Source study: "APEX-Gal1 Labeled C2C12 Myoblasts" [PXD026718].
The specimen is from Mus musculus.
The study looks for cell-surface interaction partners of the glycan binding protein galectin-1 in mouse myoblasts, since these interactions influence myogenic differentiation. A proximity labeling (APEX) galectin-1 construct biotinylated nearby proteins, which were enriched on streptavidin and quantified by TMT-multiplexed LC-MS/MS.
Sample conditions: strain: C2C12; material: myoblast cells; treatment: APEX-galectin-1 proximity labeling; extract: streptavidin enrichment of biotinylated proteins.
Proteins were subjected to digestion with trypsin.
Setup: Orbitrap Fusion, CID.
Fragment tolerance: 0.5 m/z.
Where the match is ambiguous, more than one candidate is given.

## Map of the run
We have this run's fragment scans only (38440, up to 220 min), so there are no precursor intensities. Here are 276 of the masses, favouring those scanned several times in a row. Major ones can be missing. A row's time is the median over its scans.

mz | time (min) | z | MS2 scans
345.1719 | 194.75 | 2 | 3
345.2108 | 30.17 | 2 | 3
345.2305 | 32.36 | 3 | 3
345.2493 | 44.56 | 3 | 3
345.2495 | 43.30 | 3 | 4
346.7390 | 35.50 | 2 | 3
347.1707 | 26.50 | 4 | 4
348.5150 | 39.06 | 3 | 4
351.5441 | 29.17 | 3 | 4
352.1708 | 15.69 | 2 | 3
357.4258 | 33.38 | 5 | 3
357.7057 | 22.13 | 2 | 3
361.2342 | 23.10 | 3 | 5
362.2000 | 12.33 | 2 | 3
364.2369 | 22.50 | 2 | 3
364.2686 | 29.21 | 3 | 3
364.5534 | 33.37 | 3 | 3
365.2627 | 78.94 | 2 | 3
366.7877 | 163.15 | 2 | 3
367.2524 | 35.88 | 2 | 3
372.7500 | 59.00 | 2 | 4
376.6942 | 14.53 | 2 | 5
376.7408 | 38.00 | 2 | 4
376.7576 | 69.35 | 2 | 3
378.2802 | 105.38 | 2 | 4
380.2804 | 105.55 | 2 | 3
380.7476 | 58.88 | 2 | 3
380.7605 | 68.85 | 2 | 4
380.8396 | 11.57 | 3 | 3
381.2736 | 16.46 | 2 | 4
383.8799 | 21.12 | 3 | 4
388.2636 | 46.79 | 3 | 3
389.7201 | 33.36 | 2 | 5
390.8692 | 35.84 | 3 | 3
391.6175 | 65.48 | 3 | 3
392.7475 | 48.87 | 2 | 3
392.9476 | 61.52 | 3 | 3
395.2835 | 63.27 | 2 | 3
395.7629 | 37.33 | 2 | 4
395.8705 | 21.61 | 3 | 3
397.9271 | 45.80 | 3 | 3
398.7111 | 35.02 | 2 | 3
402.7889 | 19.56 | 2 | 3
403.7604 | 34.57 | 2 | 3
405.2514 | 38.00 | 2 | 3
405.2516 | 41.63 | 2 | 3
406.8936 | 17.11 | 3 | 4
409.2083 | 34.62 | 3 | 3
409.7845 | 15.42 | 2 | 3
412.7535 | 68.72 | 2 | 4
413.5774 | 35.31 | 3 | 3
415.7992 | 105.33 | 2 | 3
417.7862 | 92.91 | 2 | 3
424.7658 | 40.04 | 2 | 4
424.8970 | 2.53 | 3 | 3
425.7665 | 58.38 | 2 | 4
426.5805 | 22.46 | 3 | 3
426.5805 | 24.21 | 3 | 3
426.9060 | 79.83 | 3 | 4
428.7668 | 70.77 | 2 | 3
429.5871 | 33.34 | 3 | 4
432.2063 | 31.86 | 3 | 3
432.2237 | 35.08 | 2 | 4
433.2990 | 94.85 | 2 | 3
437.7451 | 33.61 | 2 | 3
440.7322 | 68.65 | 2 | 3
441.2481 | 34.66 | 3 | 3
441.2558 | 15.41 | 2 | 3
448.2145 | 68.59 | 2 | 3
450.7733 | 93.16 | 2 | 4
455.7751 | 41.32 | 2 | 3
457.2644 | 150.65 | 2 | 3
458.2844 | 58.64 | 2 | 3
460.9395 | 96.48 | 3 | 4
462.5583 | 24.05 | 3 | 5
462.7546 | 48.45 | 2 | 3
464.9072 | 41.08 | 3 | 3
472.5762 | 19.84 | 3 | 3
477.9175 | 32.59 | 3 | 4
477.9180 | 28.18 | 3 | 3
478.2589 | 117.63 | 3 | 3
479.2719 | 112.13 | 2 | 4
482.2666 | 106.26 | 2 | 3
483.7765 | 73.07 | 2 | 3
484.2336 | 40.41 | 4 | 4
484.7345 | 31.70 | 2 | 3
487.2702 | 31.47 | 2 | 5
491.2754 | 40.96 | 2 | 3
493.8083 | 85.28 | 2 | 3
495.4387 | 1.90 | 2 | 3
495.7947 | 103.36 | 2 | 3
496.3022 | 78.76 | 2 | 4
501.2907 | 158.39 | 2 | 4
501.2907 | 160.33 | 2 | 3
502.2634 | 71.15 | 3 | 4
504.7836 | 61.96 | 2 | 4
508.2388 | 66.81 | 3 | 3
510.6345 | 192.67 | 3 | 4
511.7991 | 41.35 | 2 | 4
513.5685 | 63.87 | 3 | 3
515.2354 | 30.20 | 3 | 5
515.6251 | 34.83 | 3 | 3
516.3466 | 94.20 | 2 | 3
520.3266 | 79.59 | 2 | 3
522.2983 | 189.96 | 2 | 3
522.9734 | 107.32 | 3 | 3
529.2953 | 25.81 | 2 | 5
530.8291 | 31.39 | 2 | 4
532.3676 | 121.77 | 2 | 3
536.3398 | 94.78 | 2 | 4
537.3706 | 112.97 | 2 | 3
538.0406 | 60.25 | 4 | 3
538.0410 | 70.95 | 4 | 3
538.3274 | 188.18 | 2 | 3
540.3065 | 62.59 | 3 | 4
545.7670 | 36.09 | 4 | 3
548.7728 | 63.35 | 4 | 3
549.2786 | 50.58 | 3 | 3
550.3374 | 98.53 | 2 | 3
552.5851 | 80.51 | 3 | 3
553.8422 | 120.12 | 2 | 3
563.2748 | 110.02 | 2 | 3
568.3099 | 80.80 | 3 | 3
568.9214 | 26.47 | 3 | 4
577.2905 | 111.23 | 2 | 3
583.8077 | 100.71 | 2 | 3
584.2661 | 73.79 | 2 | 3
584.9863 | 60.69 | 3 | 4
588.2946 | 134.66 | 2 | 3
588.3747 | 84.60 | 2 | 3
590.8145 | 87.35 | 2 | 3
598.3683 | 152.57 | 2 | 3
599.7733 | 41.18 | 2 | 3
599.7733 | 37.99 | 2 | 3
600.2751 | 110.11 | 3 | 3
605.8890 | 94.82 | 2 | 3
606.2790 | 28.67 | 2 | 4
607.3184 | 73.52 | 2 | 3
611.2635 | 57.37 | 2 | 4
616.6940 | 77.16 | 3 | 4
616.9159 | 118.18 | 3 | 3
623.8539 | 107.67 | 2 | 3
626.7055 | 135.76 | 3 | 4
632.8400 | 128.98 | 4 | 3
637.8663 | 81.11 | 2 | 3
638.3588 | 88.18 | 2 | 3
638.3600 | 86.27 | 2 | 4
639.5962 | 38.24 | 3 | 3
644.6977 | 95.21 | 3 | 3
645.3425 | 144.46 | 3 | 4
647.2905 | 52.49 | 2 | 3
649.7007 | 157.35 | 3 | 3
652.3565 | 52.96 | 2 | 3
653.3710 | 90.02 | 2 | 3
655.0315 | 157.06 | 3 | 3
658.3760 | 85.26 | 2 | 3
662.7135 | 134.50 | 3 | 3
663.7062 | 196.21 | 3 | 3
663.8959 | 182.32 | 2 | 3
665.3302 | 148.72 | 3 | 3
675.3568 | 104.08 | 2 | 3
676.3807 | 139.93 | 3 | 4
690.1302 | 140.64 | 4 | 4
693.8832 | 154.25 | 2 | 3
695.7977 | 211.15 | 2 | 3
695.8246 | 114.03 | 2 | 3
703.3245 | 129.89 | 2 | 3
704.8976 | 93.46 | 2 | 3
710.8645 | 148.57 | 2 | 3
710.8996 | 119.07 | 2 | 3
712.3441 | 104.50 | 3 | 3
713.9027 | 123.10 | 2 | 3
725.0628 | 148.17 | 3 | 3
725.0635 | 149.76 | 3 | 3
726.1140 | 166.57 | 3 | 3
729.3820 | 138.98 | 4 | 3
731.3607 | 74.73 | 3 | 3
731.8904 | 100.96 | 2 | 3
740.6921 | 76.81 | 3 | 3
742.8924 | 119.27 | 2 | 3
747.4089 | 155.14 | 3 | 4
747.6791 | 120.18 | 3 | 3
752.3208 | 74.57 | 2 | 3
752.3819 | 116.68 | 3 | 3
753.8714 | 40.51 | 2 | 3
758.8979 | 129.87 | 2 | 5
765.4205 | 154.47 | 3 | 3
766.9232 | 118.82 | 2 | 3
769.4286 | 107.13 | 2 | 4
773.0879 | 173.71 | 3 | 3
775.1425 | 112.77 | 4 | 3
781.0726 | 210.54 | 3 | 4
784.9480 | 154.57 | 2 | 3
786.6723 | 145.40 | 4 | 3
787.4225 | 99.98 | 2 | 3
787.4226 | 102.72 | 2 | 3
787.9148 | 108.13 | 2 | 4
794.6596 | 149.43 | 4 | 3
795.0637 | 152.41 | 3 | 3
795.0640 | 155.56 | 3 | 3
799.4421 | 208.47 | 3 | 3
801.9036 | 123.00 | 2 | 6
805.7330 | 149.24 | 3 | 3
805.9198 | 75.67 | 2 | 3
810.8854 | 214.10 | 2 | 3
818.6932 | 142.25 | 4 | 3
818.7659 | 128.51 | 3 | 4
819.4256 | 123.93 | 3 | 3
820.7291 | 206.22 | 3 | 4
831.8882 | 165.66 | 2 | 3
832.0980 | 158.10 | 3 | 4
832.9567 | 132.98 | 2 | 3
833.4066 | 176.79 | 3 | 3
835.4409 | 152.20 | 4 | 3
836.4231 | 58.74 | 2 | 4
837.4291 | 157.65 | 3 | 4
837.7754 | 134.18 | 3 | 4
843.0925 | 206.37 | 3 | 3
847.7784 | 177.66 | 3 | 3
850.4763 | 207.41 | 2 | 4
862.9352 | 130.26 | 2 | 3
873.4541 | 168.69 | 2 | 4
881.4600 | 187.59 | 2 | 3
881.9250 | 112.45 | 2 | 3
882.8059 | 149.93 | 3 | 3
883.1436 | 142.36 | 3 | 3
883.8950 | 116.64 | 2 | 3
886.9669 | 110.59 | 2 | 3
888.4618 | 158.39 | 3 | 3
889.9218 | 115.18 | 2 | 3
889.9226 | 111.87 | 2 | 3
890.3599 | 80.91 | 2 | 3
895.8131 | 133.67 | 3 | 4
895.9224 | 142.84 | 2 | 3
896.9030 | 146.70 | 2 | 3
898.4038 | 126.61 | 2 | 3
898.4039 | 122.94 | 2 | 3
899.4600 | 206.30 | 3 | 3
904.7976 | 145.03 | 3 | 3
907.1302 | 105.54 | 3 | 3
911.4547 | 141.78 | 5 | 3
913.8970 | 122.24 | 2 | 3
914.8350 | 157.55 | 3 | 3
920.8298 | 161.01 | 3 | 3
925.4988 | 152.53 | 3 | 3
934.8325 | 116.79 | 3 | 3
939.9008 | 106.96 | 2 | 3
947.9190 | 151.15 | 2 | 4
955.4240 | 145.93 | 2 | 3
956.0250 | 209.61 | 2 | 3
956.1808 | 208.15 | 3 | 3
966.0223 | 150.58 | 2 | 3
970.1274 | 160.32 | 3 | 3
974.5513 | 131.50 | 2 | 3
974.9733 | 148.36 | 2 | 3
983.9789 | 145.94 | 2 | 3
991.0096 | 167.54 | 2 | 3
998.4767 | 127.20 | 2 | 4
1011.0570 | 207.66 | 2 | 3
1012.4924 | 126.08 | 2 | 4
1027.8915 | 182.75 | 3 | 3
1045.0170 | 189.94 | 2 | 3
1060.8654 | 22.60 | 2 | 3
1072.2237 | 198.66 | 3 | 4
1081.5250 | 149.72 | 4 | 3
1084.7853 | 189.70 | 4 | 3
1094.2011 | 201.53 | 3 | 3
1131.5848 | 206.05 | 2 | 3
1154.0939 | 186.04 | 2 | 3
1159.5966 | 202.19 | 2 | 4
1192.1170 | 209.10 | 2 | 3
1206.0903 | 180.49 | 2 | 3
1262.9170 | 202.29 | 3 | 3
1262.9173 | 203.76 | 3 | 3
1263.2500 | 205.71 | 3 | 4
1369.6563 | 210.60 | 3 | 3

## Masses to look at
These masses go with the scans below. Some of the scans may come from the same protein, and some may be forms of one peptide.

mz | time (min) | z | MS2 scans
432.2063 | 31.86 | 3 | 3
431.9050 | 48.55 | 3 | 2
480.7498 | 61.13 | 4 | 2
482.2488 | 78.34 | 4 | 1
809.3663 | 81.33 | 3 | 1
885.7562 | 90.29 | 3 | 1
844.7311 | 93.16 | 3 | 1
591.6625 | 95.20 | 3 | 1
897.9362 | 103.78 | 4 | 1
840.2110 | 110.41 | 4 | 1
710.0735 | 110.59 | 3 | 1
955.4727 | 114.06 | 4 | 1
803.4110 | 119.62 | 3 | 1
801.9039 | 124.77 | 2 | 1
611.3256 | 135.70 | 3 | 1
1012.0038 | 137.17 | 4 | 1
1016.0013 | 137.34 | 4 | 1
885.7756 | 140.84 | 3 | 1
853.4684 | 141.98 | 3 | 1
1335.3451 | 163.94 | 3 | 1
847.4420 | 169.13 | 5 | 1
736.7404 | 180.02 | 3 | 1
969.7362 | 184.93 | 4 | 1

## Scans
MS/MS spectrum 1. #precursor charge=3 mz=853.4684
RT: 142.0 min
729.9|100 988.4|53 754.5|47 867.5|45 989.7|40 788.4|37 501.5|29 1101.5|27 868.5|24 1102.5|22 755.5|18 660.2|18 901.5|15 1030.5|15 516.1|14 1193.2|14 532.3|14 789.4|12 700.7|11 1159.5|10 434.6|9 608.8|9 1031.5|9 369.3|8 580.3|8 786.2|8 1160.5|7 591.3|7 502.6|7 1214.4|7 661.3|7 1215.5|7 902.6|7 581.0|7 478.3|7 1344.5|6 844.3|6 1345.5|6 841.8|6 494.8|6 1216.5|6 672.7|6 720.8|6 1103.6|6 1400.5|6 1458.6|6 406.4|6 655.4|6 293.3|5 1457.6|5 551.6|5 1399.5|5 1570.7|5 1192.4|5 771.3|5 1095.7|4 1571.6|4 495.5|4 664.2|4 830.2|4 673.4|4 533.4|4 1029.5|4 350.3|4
Proposed peptides:
  [TMT6plex]-GLTPGVIYEGQLISIQQYGHR 99%
Fragment annotation: [(369.3, "y3"), (532.3, "y4"), (660.2, "y5"), (788.4, "y6"), (901.5, "y7"), (988.4, "y8"), (494.8, "y8++"), (1101.5, "y9"), (700.7, "y12++"), (1029.5, "y18++"), (501.5, "b3"), (655.4, "b5"), (754.5, "b6"), (867.5, "b7"), (434.6, "b7++"), (1030.5, "b8"), (516.1, "b8++"), (1159.5, "b9"), (608.8, "b10++"), (1344.5, "b11"), (1457.6, "b12"), (729.9, "b12++"), (1570.7, "b13"), (786.2, "b13++"), (1095.7, "b18++"), (771.3, "y6-NH3"), (580.3, "b4-H2O or b9++"), (502.6, "b3 iso1"), (533.4, "y4 iso1"), (661.3, "y5 iso1"), (755.5, "b6 iso1"), (789.4, "y6 iso1"), (868.5, "b7 iso1"), (902.6, "y7 iso1"), (1031.5, "b8 iso1"), (1102.5, "y9 iso1"), (1160.5, "b9 iso1"), (1345.5, "b11 iso1"), (1458.6, "b12 iso1"), (1571.6, "b13 iso1")]

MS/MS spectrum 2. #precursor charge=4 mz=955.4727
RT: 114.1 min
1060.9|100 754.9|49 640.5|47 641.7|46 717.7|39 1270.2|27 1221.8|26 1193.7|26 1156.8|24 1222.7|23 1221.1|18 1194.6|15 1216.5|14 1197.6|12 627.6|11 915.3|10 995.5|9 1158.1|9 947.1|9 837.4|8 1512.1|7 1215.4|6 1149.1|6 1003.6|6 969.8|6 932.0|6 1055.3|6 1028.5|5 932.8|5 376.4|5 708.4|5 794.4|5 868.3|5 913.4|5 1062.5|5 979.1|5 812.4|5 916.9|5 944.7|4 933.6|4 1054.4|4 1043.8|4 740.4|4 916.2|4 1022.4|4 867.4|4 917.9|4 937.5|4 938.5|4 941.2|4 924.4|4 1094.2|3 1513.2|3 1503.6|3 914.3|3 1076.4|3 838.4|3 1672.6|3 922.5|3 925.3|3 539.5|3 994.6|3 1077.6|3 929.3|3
Proposed peptides:
  [TMT6plex]-GFNC[Carbamidomethyl]ESK[TMT6plex]PEPEETC[Carbamidomethyl]FDK[TMT6plex]YTGN[Deamidated]TYK[TMT6plex] 98%
Fragment annotation: [(376.4, "y1"), (539.5, "y2"), (640.5, "y3"), (812.4, "y5"), (913.4, "y6"), (1076.4, "y7"), (717.7, "y8++"), (979.1, "y12++"), (1043.8, "y13++"), (1156.8, "y15++"), (1221.1, "y16++"), (708.4, "b4"), (837.4, "b5"), (924.4, "b6"), (867.4, "b11++"), (932.0, "b12++"), (1062.5, "b14++"), (1193.7, "b16++"), (915.3, "b17+++"), (1060.9, "b21+++"), (794.4, "y5-H2O"), (838.4, "b5 iso1"), (914.3, "y6 iso1"), (925.3, "b6 iso1")]

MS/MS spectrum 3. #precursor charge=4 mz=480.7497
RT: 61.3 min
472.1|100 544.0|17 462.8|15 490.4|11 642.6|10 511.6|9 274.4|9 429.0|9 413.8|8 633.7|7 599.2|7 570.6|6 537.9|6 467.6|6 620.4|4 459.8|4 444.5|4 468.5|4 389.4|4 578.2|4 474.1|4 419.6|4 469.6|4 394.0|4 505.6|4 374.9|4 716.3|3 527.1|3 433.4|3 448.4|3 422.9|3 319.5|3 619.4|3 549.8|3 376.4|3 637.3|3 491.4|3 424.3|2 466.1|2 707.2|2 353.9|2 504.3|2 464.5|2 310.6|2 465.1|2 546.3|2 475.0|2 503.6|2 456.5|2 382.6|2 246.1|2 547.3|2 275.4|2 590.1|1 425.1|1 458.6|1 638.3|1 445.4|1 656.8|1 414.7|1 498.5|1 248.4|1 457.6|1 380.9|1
Proposed peptides:
  [TMT6plex]-HALQSASAGSGSFTDVR 95%
Fragment annotation: [(274.4, "y2"), (389.4, "y3"), (490.4, "y4"), (462.8, "b7++"), (642.6, "b12++"), (491.4, "y4 iso1")]

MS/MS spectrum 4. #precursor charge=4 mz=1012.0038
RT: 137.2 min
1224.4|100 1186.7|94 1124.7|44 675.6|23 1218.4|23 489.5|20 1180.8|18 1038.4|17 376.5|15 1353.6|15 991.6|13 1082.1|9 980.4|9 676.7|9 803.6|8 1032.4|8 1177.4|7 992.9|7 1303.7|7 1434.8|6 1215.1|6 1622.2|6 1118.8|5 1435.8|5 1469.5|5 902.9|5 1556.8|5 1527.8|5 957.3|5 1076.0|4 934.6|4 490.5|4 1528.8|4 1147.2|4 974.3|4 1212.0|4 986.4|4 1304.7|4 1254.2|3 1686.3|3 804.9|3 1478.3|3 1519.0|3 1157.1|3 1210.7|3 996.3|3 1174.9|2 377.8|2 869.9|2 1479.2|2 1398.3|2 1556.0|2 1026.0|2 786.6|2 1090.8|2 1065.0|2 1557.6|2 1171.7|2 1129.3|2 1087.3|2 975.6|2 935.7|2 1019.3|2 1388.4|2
Proposed peptides:
  TAIYQPQTHPQPAPYGHC[Carbamidomethyl]VTDSGVVYSVGMQWLK[TMT6plex] 90%
Fragment annotation: [(376.5, "y1"), (489.5, "y2"), (675.6, "y3"), (803.6, "y4"), (934.6, "y5"), (991.6, "y6"), (1090.8, "y7"), (1082.1, "y27+++"), (1157.1, "y29+++"), (1303.7, "b24++"), (1353.6, "b25++"), (1434.8, "b26++"), (1478.3, "b27++"), (1527.8, "b28++"), (1186.7, "b32+++"), (1519.0, "b28-H2O++"), (1124.7, "b20++ or y28+++"), (490.5, "y2 iso1"), (676.7, "y3 iso1"), (935.7, "y5 iso1")]

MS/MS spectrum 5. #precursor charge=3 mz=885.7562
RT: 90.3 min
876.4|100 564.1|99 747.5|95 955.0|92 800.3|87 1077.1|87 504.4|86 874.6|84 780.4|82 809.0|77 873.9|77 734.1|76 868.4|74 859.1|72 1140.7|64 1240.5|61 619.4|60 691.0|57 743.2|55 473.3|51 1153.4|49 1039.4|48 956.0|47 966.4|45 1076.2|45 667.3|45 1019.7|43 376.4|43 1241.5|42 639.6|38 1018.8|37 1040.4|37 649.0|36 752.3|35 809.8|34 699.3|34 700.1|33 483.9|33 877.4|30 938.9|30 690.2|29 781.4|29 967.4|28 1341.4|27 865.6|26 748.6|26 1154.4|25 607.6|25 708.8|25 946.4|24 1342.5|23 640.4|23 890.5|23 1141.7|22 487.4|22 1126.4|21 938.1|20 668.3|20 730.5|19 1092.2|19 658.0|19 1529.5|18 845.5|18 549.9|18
Proposed peptides:
  [TMT6plex]-QDGHLWC[Carbamidomethyl]STTSNYEQDQK[TMT6plex] 99%
Fragment annotation: [(376.4, "y1"), (504.4, "y2"), (619.4, "y3"), (747.5, "y4"), (876.4, "y5"), (1039.4, "y6"), (1153.4, "y7"), (1240.5, "y8"), (1341.4, "y9"), (1529.5, "y11"), (845.5, "y12++"), (938.9, "y13++"), (1092.2, "y16++"), (473.3, "b2"), (667.3, "b4"), (780.4, "b5"), (966.4, "b6"), (483.9, "b6++"), (1126.4, "b7"), (564.1, "b7++"), (607.6, "b8++"), (658.0, "b9++"), (708.8, "b10++"), (752.3, "b11++"), (809.0, "b12++"), (890.5, "b13++"), (955.0, "b14++"), (1018.8, "b15++"), (1076.2, "b16++"), (1140.7, "b17++"), (487.4, "y2-NH3"), (668.3, "b4 iso1"), (748.6, "y4 iso1"), (781.4, "b5 iso1"), (877.4, "y5 iso1"), (967.4, "b6 iso1"), (1040.4, "y6 iso1"), (1154.4, "y7 iso1"), (1241.5, "y8 iso1"), (1342.5, "y9 iso1")]

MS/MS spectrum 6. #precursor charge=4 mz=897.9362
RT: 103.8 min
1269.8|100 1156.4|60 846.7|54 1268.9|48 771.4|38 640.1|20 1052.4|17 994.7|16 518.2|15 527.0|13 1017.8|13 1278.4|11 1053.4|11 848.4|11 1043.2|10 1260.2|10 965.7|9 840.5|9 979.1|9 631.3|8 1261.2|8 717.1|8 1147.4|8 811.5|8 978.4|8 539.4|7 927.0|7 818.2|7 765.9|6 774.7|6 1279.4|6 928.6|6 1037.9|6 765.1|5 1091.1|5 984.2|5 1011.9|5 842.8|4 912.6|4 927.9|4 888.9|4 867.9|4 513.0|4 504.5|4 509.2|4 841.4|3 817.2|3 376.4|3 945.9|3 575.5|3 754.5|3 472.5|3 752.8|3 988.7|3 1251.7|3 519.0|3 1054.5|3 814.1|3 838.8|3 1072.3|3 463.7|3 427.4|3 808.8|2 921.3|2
Proposed peptides:
  GFNC[Carbamidomethyl]ESK[TMT6plex]PEPEETC[Carbamidomethyl]FDK[TMT6plex]YTGNTYK[TMT6plex] 99%
Fragment annotation: [(754.5, "y4"), (811.5, "y5"), (717.1, "y8++"), (848.4, "y10++"), (978.4, "y12++"), (1043.2, "y13++"), (1156.4, "y15++"), (771.4, "y15+++"), (1268.9, "y17++"), (846.7, "y17+++"), (965.7, "y18+++"), (994.7, "y19+++"), (1052.4, "b7"), (527.0, "b7++"), (1278.4, "b9"), (817.2, "b12++"), (867.9, "b13++"), (1260.2, "y17-H2O++"), (840.5, "y17-H2O+++"), (640.1, "y3 or b9++"), (1147.4, "y15-H2O++ or y15-NH3++"), (1053.4, "b7 iso1"), (1279.4, "b9 iso1")]

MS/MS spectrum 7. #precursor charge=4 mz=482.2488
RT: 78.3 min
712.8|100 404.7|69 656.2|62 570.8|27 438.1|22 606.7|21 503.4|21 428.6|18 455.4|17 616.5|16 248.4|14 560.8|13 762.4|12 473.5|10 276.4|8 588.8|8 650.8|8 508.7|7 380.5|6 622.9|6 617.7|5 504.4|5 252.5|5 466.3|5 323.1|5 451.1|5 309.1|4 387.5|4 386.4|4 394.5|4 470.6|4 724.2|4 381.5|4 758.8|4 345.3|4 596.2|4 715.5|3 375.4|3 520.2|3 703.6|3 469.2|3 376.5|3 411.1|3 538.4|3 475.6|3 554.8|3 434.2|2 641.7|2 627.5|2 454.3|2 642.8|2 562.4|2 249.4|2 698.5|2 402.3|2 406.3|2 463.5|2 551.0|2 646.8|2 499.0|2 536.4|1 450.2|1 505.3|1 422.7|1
Proposed peptides:
  [TMT6plex]-YSFC[Carbamidomethyl]TDHAVLVQTR 99%
Fragment annotation: [(276.4, "y2"), (404.7, "y3"), (503.4, "y4"), (616.5, "y5"), (606.7, "b8++"), (656.2, "b9++"), (712.8, "b10++"), (762.4, "b11++"), (504.4, "y4 iso1")]

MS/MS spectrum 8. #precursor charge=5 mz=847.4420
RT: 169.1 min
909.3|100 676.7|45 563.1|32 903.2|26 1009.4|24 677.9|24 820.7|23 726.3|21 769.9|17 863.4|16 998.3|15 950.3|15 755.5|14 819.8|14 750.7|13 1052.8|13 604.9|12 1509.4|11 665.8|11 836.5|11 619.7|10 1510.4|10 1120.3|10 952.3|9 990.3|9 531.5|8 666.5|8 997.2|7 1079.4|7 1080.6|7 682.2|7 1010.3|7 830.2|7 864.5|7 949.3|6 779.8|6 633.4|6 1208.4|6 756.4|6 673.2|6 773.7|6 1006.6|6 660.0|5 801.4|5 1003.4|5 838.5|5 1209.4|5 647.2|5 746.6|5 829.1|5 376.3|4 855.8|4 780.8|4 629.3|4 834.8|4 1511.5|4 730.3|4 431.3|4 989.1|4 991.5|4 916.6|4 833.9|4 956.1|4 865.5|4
Proposed peptides:
  [TMT6plex]-VEYELSEEGDEPQYLDLPSTATSVNIPDLLPGRK[TMT6plex] 98%
Fragment annotation: [(376.3, "y1"), (563.1, "y8++"), (619.7, "y9++"), (676.7, "y10++"), (726.3, "y11++"), (769.9, "y12++"), (819.8, "y13++"), (998.3, "y17++"), (665.8, "y17+++"), (909.3, "y23+++"), (990.3, "y25+++"), (863.4, "b5"), (950.3, "b6"), (1079.4, "b7"), (1208.4, "b8"), (604.9, "b8++"), (1509.4, "b11"), (755.5, "b11++"), (1120.3, "b17++"), (1009.4, "y26+++ or y7-H2O"), (864.5, "b5 iso1"), (1209.4, "b8 iso1"), (1510.4, "b11 iso1")]

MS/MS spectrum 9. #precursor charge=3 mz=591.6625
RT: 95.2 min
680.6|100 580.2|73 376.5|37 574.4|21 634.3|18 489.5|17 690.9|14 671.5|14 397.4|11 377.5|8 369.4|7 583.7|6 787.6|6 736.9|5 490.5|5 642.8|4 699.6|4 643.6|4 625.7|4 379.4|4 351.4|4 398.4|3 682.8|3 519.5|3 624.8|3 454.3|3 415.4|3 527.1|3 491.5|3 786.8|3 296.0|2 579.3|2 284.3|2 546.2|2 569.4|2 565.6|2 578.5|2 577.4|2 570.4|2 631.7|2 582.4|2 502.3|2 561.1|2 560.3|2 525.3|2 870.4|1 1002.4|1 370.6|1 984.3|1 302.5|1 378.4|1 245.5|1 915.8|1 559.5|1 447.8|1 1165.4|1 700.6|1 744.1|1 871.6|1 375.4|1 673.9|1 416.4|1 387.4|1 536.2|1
Proposed peptides:
  EATIPGHLNSYTIK[TMT6plex] 99%
Fragment annotation: [(376.5, "y1"), (489.5, "y2"), (296.0, "y3++"), (786.8, "y12++"), (569.4, "b6"), (642.8, "b12++"), (699.6, "b13++"), (397.4, "b4-H2O"), (634.3, "b12-NH3++ or b12-H2O++"), (377.5, "y1 iso1"), (398.4, "b4-H2O iso1"), (490.5, "y2 iso1")]

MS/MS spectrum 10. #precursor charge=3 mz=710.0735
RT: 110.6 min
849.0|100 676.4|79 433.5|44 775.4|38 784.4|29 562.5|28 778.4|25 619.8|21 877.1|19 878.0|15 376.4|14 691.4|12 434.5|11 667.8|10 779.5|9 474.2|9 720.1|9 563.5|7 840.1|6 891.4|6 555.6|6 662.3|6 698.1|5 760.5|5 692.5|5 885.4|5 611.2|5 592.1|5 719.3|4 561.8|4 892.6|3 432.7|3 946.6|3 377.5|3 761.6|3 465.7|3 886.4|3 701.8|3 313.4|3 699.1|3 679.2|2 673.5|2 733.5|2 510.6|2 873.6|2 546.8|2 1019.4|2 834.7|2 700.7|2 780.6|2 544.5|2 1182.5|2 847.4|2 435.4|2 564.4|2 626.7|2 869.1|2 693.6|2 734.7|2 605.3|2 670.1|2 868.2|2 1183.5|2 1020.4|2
Proposed peptides:
  K[TMT6plex]YIVNVYQISEEGK[TMT6plex] 60%
  [TMT6plex]-KYIVNVYQISEEGK[TMT6plex] 35%
Fragment annotation under the best match: [(376.4, "y1"), (433.5, "y2"), (562.5, "y3"), (691.4, "y4"), (778.4, "y5"), (891.4, "y6"), (510.6, "y7++"), (592.1, "y8++"), (733.5, "b4"), (946.6, "b6"), (474.2, "b6++"), (555.6, "b7++"), (619.8, "b8++"), (676.4, "b9++"), (784.4, "b11++"), (849.0, "b12++"), (544.5, "y3-H2O"), (673.5, "y4-H2O"), (760.5, "y5-H2O"), (873.6, "y6-H2O"), (667.8, "b9-NH3++"), (775.4, "b11-H2O++ or b11-NH3++"), (877.1, "b13++ or y13-H2O++"), (377.5, "y1 iso1"), (434.5, "y2 iso1"), (563.5, "y3 iso1"), (692.5, "y4 iso1"), (761.6, "y5-H2O iso1"), (779.5, "y5 iso1"), (892.6, "y6 iso1")]

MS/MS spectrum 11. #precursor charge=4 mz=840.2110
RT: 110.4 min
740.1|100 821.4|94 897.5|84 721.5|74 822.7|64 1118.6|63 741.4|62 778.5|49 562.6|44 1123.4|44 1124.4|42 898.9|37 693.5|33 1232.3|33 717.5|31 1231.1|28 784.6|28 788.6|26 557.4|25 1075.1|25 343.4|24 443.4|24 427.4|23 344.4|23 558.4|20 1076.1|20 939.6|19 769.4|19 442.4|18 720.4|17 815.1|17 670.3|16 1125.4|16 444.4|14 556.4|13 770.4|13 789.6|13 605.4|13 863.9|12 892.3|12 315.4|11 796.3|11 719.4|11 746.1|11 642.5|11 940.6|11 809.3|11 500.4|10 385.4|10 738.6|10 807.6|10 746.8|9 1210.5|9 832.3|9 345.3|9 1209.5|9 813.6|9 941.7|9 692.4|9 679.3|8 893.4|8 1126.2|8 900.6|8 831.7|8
Proposed peptides:
  [TMT6plex]-AQQIVQPQSPVAVSQSK[TMT6plex]PGC[Carbamidomethyl]FDNGK[TMT6plex] 99%
Fragment annotation: [(809.3, "y5"), (1123.4, "y8"), (784.6, "y10++"), (892.3, "y12++"), (1075.1, "y16++"), (717.5, "y16+++"), (1231.1, "y19++"), (821.4, "y19+++"), (557.4, "b3"), (670.3, "b4"), (769.4, "b5"), (897.5, "b6"), (1209.5, "b9"), (788.6, "b13++"), (832.3, "b14++"), (939.6, "b16++"), (642.5, "a4"), (1118.6, "y17++ or b17++")]

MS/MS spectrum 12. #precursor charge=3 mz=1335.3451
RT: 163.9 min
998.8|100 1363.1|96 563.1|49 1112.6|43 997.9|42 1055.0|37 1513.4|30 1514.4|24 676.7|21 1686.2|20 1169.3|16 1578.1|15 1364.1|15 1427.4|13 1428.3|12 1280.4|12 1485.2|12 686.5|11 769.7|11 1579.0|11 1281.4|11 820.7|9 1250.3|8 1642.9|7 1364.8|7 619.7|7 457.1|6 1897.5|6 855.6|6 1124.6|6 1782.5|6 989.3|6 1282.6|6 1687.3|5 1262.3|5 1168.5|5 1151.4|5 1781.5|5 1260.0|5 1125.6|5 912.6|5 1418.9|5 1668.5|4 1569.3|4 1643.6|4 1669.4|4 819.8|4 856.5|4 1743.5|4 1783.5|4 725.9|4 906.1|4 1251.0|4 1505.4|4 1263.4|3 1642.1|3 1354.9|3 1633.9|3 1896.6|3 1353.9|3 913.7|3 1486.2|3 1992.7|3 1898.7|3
Compared with scan 8, the neutral mass is about 229.16 Da lighter. The peaks in common include scan 8's y8++, y9++, y10++, y11++, y12++ and y17++. Shifted by that mass: that scan's b11 to 1280.4.
Proposed peptides:
  VEYELSEEGDEPQYLDLPSTATSVNIPDLLPGRK[TMT6plex] 99%
Fragment annotation: [(686.5, "y4"), (912.6, "y6"), (457.1, "y6++"), (563.1, "y8++"), (619.7, "y9++"), (676.7, "y10++"), (725.9, "y11++"), (769.7, "y12++"), (855.6, "y14++"), (906.1, "y15++"), (997.9, "y17++"), (1055.0, "y18++"), (1112.6, "y19++"), (1250.3, "y21++"), (1363.1, "y23++"), (1427.4, "y24++"), (1485.2, "y25++"), (1513.4, "y26++"), (1578.1, "y27++"), (1686.2, "y29++"), (1151.4, "b10"), (1280.4, "b11"), (1353.9, "y23-H2O++"), (913.7, "y6 iso1"), (1281.4, "b11 iso1")]

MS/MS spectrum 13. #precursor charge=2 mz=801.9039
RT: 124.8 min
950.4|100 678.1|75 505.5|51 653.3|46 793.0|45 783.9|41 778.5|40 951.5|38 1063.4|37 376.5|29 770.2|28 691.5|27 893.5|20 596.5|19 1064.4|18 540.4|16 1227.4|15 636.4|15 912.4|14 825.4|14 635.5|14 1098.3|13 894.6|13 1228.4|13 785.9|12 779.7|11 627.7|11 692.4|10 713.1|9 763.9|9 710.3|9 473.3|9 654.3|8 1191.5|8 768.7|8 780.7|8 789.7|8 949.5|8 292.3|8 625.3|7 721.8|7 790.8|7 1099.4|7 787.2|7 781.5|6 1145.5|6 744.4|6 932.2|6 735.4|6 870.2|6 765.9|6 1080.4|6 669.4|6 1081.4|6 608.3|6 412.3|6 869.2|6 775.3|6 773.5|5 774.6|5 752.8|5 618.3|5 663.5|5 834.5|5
Proposed peptides:
  TFYQIGDSWEK[TMT6plex] 99%
Fragment annotation: [(376.5, "y1"), (505.5, "y2"), (691.5, "y3"), (778.5, "y4"), (893.5, "y5"), (950.4, "y6"), (1063.4, "y7"), (1191.5, "y8"), (596.5, "y8++"), (678.1, "y9++"), (412.3, "b3"), (540.4, "b4"), (653.3, "b5"), (710.3, "b6"), (825.4, "b7"), (912.4, "b8"), (1098.3, "b9"), (1227.4, "b10"), (635.5, "b5-H2O"), (636.4, "b5-NH3"), (1080.4, "b9-H2O"), (625.3, "a5"), (793.0, "precursor-H2O++"), (654.3, "b5 iso1"), (894.6, "y5 iso1"), (951.5, "y6 iso1"), (1064.4, "y7 iso1"), (1099.4, "b9 iso1"), (1228.4, "b10 iso1")]

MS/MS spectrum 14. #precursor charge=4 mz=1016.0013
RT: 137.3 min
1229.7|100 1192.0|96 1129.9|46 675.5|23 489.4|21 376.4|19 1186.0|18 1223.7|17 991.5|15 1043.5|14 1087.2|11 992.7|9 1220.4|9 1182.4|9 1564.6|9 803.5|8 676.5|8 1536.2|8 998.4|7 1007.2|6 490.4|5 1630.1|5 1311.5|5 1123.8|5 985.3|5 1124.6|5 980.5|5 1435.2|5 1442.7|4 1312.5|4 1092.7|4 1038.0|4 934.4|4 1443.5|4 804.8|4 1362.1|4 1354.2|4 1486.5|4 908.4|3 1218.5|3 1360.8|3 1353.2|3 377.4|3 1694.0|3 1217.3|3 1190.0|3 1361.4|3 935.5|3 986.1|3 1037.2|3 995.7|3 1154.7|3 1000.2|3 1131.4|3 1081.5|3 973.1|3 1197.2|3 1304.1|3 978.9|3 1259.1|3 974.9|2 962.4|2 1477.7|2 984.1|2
Proposed peptides:
  TAIYQP[Oxidation]QTHPQPAPYGHC[Carbamidomethyl]VTDSGVVYSVGMQWLK[TMT6plex] 40%
  TAIYQPQTHP[Oxidation]QPAPYGHC[Carbamidomethyl]VTDSGVVYSVGMQWLK[TMT6plex] 15%
  TAIYQPQTHPQP[Oxidation]APYGHC[Carbamidomethyl]VTDSGVVYSVGMQWLK[TMT6plex] 15%
  TAIYQPQTHPQPAP[Oxidation]YGHC[Carbamidomethyl]VTDSGVVYSVGMQWLK[TMT6plex] 15%
Fragment annotation under the best match: [(376.4, "y1"), (489.4, "y2"), (675.5, "y3"), (803.5, "y4"), (934.4, "y5"), (991.5, "y6"), (1190.0, "b21++"), (1311.5, "b24++"), (1442.7, "b26++"), (1564.6, "b29++"), (1043.5, "b29+++"), (1087.2, "b30+++"), (1694.0, "b31++"), (1129.9, "b31+++"), (1192.0, "b32+++"), (1229.7, "b33+++"), (1223.7, "b33-H2O+++ or b33-NH3+++"), (377.4, "y1 iso1"), (490.4, "y2 iso1"), (676.5, "y3 iso1"), (992.7, "y6 iso1")]

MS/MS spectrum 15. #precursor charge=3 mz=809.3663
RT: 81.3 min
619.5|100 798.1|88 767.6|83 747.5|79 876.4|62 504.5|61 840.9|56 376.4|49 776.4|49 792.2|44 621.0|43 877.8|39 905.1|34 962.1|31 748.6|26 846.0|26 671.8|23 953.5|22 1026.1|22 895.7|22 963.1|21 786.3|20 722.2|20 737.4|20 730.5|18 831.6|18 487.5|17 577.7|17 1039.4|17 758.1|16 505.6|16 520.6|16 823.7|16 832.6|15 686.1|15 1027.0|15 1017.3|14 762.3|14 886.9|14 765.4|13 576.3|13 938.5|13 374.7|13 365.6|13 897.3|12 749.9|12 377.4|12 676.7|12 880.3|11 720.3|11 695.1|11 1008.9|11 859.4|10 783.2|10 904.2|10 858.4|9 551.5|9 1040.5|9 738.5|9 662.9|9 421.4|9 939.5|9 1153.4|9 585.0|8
Relative to scan 5, this peptide measures about 229.17 Da lighter. Recurring here: scan 5's y1, y2, y3, y4, y5, y6 and y13++. Moved by the same mass, divided by the ion's charge: that scan's b5 to 551.5, b6 to 737.4, b7 to 897.3, b16++ to 962.1, b17++ to 1026.1.
Proposed peptides:
  QDGHLWC[Carbamidomethyl]STTSNYEQDQK[TMT6plex] 99%
Fragment annotation: [(376.4, "y1"), (504.5, "y2"), (619.5, "y3"), (747.5, "y4"), (876.4, "y5"), (1039.4, "y6"), (520.6, "y6++"), (621.0, "y8++"), (722.2, "y10++"), (765.4, "y11++"), (938.5, "y13++"), (551.5, "b5"), (737.4, "b6"), (897.3, "b7"), (962.1, "b16++"), (1026.1, "b17++"), (730.5, "y4-NH3"), (831.6, "b14-H2O++"), (377.4, "y1 iso1"), (505.6, "y2 iso1"), (738.5, "b6 iso1"), (748.6, "y4 iso1"), (1040.5, "y6 iso1")]

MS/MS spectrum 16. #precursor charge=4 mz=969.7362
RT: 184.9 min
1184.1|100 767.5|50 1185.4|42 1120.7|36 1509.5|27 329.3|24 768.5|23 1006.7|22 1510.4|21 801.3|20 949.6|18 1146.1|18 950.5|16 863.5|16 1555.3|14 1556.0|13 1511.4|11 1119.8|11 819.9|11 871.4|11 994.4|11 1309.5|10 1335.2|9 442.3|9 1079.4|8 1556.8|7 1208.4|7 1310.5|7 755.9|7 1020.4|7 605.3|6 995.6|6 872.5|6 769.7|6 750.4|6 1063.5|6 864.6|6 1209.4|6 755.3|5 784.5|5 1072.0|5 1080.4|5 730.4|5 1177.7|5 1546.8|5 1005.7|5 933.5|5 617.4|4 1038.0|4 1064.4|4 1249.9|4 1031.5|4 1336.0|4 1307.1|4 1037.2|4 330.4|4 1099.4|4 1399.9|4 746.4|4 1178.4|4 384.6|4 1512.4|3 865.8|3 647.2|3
Against scan 8, this peptide measures about 357.26 Da lighter. Shared peaks include scan 8's b5, b7, b11 and b17++. Moved by the same mass, divided by the ion's charge: scan 8's y17++ to 819.9 (y16++ here).
Proposed peptides:
  [TMT6plex]-VEYELSEEGDEPQYLDLPSTATSVNIPDLLPGR 90%
Fragment annotation: [(442.3, "y4"), (767.5, "y7"), (994.4, "y9"), (819.9, "y16++"), (1184.1, "y22++"), (1335.2, "y25++"), (863.5, "b5"), (1079.4, "b7"), (1509.5, "b11"), (949.6, "b14++"), (1063.5, "b16++"), (1119.8, "b17++"), (329.3, "b1 or y3"), (768.5, "y7 iso1"), (864.6, "b5 iso1"), (995.6, "y9 iso1"), (1080.4, "b7 iso1"), (1510.4, "b11 iso1")]

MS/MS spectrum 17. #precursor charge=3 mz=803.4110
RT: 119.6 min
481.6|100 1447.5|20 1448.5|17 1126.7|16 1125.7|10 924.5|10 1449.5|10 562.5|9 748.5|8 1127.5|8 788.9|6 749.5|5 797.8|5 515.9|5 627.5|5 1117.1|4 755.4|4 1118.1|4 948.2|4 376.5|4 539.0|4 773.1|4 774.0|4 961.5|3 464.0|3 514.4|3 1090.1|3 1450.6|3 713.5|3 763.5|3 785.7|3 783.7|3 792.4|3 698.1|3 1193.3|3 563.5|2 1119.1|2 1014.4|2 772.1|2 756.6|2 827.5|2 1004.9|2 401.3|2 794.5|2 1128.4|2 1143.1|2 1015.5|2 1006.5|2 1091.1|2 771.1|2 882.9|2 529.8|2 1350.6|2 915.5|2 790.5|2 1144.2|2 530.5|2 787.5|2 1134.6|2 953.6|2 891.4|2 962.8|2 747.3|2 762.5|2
Proposed peptides:
  [TMT6plex]-GNLLQC[Carbamidomethyl]VC[Carbamidomethyl]TGN[Deamidated]GRGEWK[TMT6plex] 98%
Fragment annotation: [(376.5, "y1"), (562.5, "y2"), (748.5, "y4"), (961.5, "y6"), (481.6, "y6++"), (539.0, "y7++"), (698.1, "y10++"), (827.5, "y12++"), (948.2, "y14++"), (1004.9, "y15++"), (401.3, "b2"), (514.4, "b3"), (627.5, "b4"), (755.4, "b5"), (1447.5, "b11"), (563.5, "y2 iso1"), (1448.5, "b11 iso1")]

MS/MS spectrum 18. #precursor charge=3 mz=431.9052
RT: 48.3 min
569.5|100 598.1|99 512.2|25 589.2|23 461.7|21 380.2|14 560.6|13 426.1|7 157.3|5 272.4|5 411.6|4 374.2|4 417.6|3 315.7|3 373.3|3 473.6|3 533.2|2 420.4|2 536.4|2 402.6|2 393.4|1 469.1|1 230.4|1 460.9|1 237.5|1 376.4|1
Proposed peptides:
  VGDTYERPK[TMT6plex] 99%
Fragment annotation: [(473.6, "y2"), (315.7, "y3++"), (461.7, "y5++"), (512.2, "y6++"), (569.5, "y7++"), (598.1, "y8++"), (157.3, "b2"), (272.4, "b3"), (373.3, "b4"), (536.4, "b5"), (411.6, "b7++"), (560.6, "y7-H2O++"), (589.2, "y8-H2O++"), (380.2, "y4++ or y7+++"), (426.1, "precursor-H2O+++")]

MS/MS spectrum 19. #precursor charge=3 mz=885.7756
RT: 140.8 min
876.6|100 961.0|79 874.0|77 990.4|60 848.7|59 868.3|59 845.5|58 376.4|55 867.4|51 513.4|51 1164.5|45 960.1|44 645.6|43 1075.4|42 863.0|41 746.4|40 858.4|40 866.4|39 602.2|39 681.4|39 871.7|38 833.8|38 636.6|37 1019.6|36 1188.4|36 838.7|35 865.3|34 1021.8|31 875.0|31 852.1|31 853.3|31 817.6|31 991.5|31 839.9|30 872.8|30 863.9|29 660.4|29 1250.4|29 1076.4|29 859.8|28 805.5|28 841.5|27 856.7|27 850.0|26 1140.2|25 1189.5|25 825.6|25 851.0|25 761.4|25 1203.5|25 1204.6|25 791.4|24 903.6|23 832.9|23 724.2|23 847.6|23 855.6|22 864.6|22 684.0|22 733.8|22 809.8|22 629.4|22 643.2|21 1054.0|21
Proposed peptides:
  [TMT6plex]-DQC[Carbamidomethyl]IVDDITYNVNDTFHK[TMT6plex] 99%
Fragment annotation: [(376.4, "y1"), (513.4, "y2"), (660.4, "y3"), (761.4, "y4"), (876.6, "y5"), (990.4, "y6"), (1203.5, "y8"), (684.0, "y9++"), (848.7, "y12++"), (746.4, "b4"), (845.5, "b5"), (1075.4, "b7"), (1188.4, "b8"), (645.6, "b9++"), (833.8, "b12++"), (636.6, "b9-H2O++"), (991.5, "y6 iso1"), (1076.4, "b7 iso1"), (1189.5, "b8 iso1")]

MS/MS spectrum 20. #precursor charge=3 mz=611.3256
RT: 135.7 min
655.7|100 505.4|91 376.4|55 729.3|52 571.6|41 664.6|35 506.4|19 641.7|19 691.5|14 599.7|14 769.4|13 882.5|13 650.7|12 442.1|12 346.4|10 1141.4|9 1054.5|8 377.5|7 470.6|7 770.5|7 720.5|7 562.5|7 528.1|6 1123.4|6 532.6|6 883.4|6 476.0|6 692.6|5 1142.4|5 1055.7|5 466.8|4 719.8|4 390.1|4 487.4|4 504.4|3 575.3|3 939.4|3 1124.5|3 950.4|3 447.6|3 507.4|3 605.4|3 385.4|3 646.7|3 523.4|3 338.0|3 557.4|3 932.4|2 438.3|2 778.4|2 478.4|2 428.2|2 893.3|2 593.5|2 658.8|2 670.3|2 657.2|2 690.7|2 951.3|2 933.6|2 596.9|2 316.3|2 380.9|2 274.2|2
Compared with scan 13, this peptide measures about 229.16 Da heavier. Shared peaks include scan 13's y1, y2, y3, y4 and y6. Moved by the same mass: that scan's b4 to 769.4, b5 to 882.5, b6 to 939.4, b7 to 1054.5, b8 to 1141.4.
Proposed peptides:
  [TMT6plex]-TFYQIGDSWEK[TMT6plex] 99%
Fragment annotation: [(376.4, "y1"), (505.4, "y2"), (691.5, "y3"), (346.4, "y3++"), (778.4, "y4"), (950.4, "y6"), (476.0, "y6++"), (532.6, "y7++"), (478.4, "b2"), (769.4, "b4"), (882.5, "b5"), (442.1, "b5++"), (939.4, "b6"), (1054.5, "b7"), (1141.4, "b8"), (571.6, "b8++"), (664.6, "b9++"), (729.3, "b10++"), (487.4, "y2-H2O"), (655.7, "b9-H2O++"), (377.5, "y1 iso1"), (506.4, "y2 iso1"), (692.6, "y3 iso1"), (770.5, "b4 iso1"), (883.4, "b5 iso1"), (951.3, "y6 iso1"), (1142.4, "b8 iso1")]

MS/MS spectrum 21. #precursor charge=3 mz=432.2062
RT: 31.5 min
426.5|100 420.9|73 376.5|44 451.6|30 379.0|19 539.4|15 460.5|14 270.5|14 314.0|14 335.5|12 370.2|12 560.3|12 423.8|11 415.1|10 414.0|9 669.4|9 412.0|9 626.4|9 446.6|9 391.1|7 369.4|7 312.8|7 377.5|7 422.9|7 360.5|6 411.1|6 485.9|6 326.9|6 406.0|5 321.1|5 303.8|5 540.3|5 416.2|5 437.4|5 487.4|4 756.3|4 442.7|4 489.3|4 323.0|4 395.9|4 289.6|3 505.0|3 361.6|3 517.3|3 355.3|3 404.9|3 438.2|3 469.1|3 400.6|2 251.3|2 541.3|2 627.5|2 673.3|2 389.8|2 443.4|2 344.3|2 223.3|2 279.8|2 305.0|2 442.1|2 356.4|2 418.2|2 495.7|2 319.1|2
Proposed peptides:
  C[Carbamidomethyl]HEGGQSYK[TMT6plex] 90%
Fragment annotation: [(376.5, "y1"), (539.4, "y2"), (270.5, "y2++"), (626.4, "y3"), (314.0, "y3++"), (669.4, "b6"), (335.5, "b6++"), (756.3, "b7"), (460.5, "b8++"), (379.0, "b7++ or y8+++"), (451.6, "b8-H2O++ or b8-NH3++"), (426.5, "precursor-H2O+++"), (377.5, "y1 iso1"), (540.3, "y2 iso1"), (627.5, "y3 iso1")]

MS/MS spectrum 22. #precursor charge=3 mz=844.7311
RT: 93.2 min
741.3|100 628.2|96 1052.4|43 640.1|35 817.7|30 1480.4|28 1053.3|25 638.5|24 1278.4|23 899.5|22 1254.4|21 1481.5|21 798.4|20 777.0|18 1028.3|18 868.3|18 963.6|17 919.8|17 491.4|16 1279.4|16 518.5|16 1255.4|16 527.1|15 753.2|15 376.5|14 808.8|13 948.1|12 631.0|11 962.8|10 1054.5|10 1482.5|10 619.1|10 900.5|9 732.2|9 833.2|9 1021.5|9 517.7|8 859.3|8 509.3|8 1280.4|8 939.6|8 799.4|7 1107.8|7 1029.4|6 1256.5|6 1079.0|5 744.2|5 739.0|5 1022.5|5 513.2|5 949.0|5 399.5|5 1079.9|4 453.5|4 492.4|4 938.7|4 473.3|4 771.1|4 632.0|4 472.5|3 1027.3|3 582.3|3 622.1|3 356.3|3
Against scan 6, the neutral mass is about 1056.54 Da lighter. The peaks in common include that scan's b7, b7++, b9, b12++ and b13++. Shifted by that mass, divided by the ion's charge: that scan's y15++ to 628.2 (y8++ here).
Proposed peptides:
  GFNC[Carbamidomethyl]ESK[TMT6plex]PEPEETC[Carbamidomethyl]FDK[TMT6plex] 99%
Fragment annotation: [(491.4, "y2"), (638.5, "y3"), (798.4, "y4"), (899.5, "y5"), (1028.3, "y6"), (1254.4, "y8"), (628.2, "y8++"), (1480.4, "y10"), (741.3, "y10++"), (919.8, "y11++"), (962.8, "y12++"), (1107.8, "y14++"), (739.0, "y14+++"), (777.0, "y15+++"), (1052.4, "b7"), (527.1, "b7++"), (1278.4, "b9"), (640.1, "b9++"), (753.2, "b11++"), (817.7, "b12++"), (868.3, "b13++"), (948.1, "b14++"), (1021.5, "b15++"), (1079.0, "b16++"), (473.3, "y2-H2O"), (631.0, "b9-H2O++"), (808.8, "b12-NH3++ or b12-H2O++"), (859.3, "b13-NH3++ or b13-H2O++"), (492.4, "y2 iso1"), (799.4, "y4 iso1"), (900.5, "y5 iso1"), (1029.4, "y6 iso1"), (1053.3, "b7 iso1"), (1255.4, "y8 iso1"), (1279.4, "b9 iso1"), (1481.5, "y10 iso1")]

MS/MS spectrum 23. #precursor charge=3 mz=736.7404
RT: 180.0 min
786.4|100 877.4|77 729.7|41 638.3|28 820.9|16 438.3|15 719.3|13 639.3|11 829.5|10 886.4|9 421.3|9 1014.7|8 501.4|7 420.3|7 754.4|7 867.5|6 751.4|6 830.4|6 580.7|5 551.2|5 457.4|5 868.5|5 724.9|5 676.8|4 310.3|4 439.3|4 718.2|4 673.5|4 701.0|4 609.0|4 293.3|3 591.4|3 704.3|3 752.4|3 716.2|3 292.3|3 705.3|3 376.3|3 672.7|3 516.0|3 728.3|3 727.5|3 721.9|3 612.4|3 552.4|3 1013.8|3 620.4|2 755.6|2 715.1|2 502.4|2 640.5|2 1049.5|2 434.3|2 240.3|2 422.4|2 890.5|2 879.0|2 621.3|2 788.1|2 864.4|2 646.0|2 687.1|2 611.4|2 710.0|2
Relative to scan 1, the neutral mass is about 350.18 Da lighter. Recurring here: that scan's b3, b6, b7, b10++, b12++ and b13++. Shifted by that mass: that scan's y6 to 438.3 (y3 here), y7 to 551.2 (y4 here), y8 to 638.3 (y5 here), y9 to 751.4 (y6 here).
Proposed peptides:
  [TMT6plex]-GLTPGVIYEGQLISIQQY 99%
Fragment annotation: [(438.3, "y3"), (551.2, "y4"), (638.3, "y5"), (751.4, "y6"), (1049.5, "y9"), (501.4, "b3"), (754.4, "b6"), (867.5, "b7"), (609.0, "b10++"), (729.7, "b12++"), (786.4, "b13++"), (829.5, "b14++"), (886.4, "b15++"), (421.3, "y3-NH3"), (877.4, "b15-H2O++"), (820.9, "b14-H2O++ or b14-NH3++"), (422.4, "y3-NH3 iso1"), (439.3, "y3 iso1"), (502.4, "b3 iso1"), (639.3, "y5 iso1"), (752.4, "y6 iso1"), (868.5, "b7 iso1")]

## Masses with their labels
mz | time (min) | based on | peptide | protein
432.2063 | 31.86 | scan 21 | C[Carbamidomethyl]HEGGQSYK[TMT6plex] | Fn1
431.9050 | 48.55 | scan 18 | VGDTYERPK[TMT6plex] | Fn1
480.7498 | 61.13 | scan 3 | [TMT6plex]-HALQSASAGSGSFTDVR | Fn1
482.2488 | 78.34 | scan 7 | [TMT6plex]-YSFC[Carbamidomethyl]TDHAVLVQTR | Fn1
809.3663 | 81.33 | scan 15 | QDGHLWC[Carbamidomethyl]STTSNYEQDQK[TMT6plex] | Fn1
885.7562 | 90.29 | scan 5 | [TMT6plex]-QDGHLWC[Carbamidomethyl]STTSNYEQDQK[TMT6plex] | Fn1
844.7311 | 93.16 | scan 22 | GFNC[Carbamidomethyl]ESK[TMT6plex]PEPEETC[Carbamidomethyl]FDK[TMT6plex] | Fn1
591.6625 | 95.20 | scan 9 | EATIPGHLNSYTIK[TMT6plex] | Fn1
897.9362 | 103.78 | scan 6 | GFNC[Carbamidomethyl]ESK[TMT6plex]PEPEETC[Carbamidomethyl]FDK[TMT6plex]YTGNTYK[TMT6plex] | Fn1
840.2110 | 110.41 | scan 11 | [TMT6plex]-AQQIVQPQSPVAVSQSK[TMT6plex]PGC[Carbamidomethyl]FDNGK[TMT6plex] | Fn1
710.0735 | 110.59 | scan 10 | K[TMT6plex]YIVNVYQISEEGK[TMT6plex] (site uncertain) | Fn1
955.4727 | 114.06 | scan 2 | [TMT6plex]-GFNC[Carbamidomethyl]ESK[TMT6plex]PEPEETC[Carbamidomethyl]FDK[TMT6plex]YTGN[Deamidated]TYK[TMT6plex] | Fn1
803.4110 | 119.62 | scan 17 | [TMT6plex]-GNLLQC[Carbamidomethyl]VC[Carbamidomethyl]TGN[Deamidated]GRGEWK[TMT6plex] | Fn1
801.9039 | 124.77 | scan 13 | TFYQIGDSWEK[TMT6plex] | Fn1
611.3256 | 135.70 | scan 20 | [TMT6plex]-TFYQIGDSWEK[TMT6plex] | Fn1
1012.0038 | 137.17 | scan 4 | TAIYQPQTHPQPAPYGHC[Carbamidomethyl]VTDSGVVYSVGMQWLK[TMT6plex] | Fn1
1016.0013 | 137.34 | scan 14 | TAIYQP[Oxidation]QTHPQPAPYGHC[Carbamidomethyl]VTDSGVVYSVGMQWLK[TMT6plex] (site uncertain) | Fn1
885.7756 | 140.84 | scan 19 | [TMT6plex]-DQC[Carbamidomethyl]IVDDITYNVNDTFHK[TMT6plex] | Fn1
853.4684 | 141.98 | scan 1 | [TMT6plex]-GLTPGVIYEGQLISIQQYGHR | Fn1
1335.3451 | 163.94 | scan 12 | VEYELSEEGDEPQYLDLPSTATSVNIPDLLPGRK[TMT6plex] | Fn1
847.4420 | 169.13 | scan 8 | [TMT6plex]-VEYELSEEGDEPQYLDLPSTATSVNIPDLLPGRK[TMT6plex] | Fn1
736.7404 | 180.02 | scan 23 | [TMT6plex]-GLTPGVIYEGQLISIQQY | Fn1
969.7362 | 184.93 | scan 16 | [TMT6plex]-VEYELSEEGDEPQYLDLPSTATSVNIPDLLPGR | Fn1

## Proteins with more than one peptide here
- Scans 1, 2, 3, 4, 5, 6, 7, 8, 9, 10, 11, 12, 13, 14, 15, 16, 17, 18, 19, 20, 21, 22 and 23: 18 peptides of Fibronectin (Fn1, P11276). These scans cover residues 34-58, 85-117, 142-150, 254-270, 274-324, 380-411, 516-533, 568-578, 656-690 and 751-797 of its 2477 residues.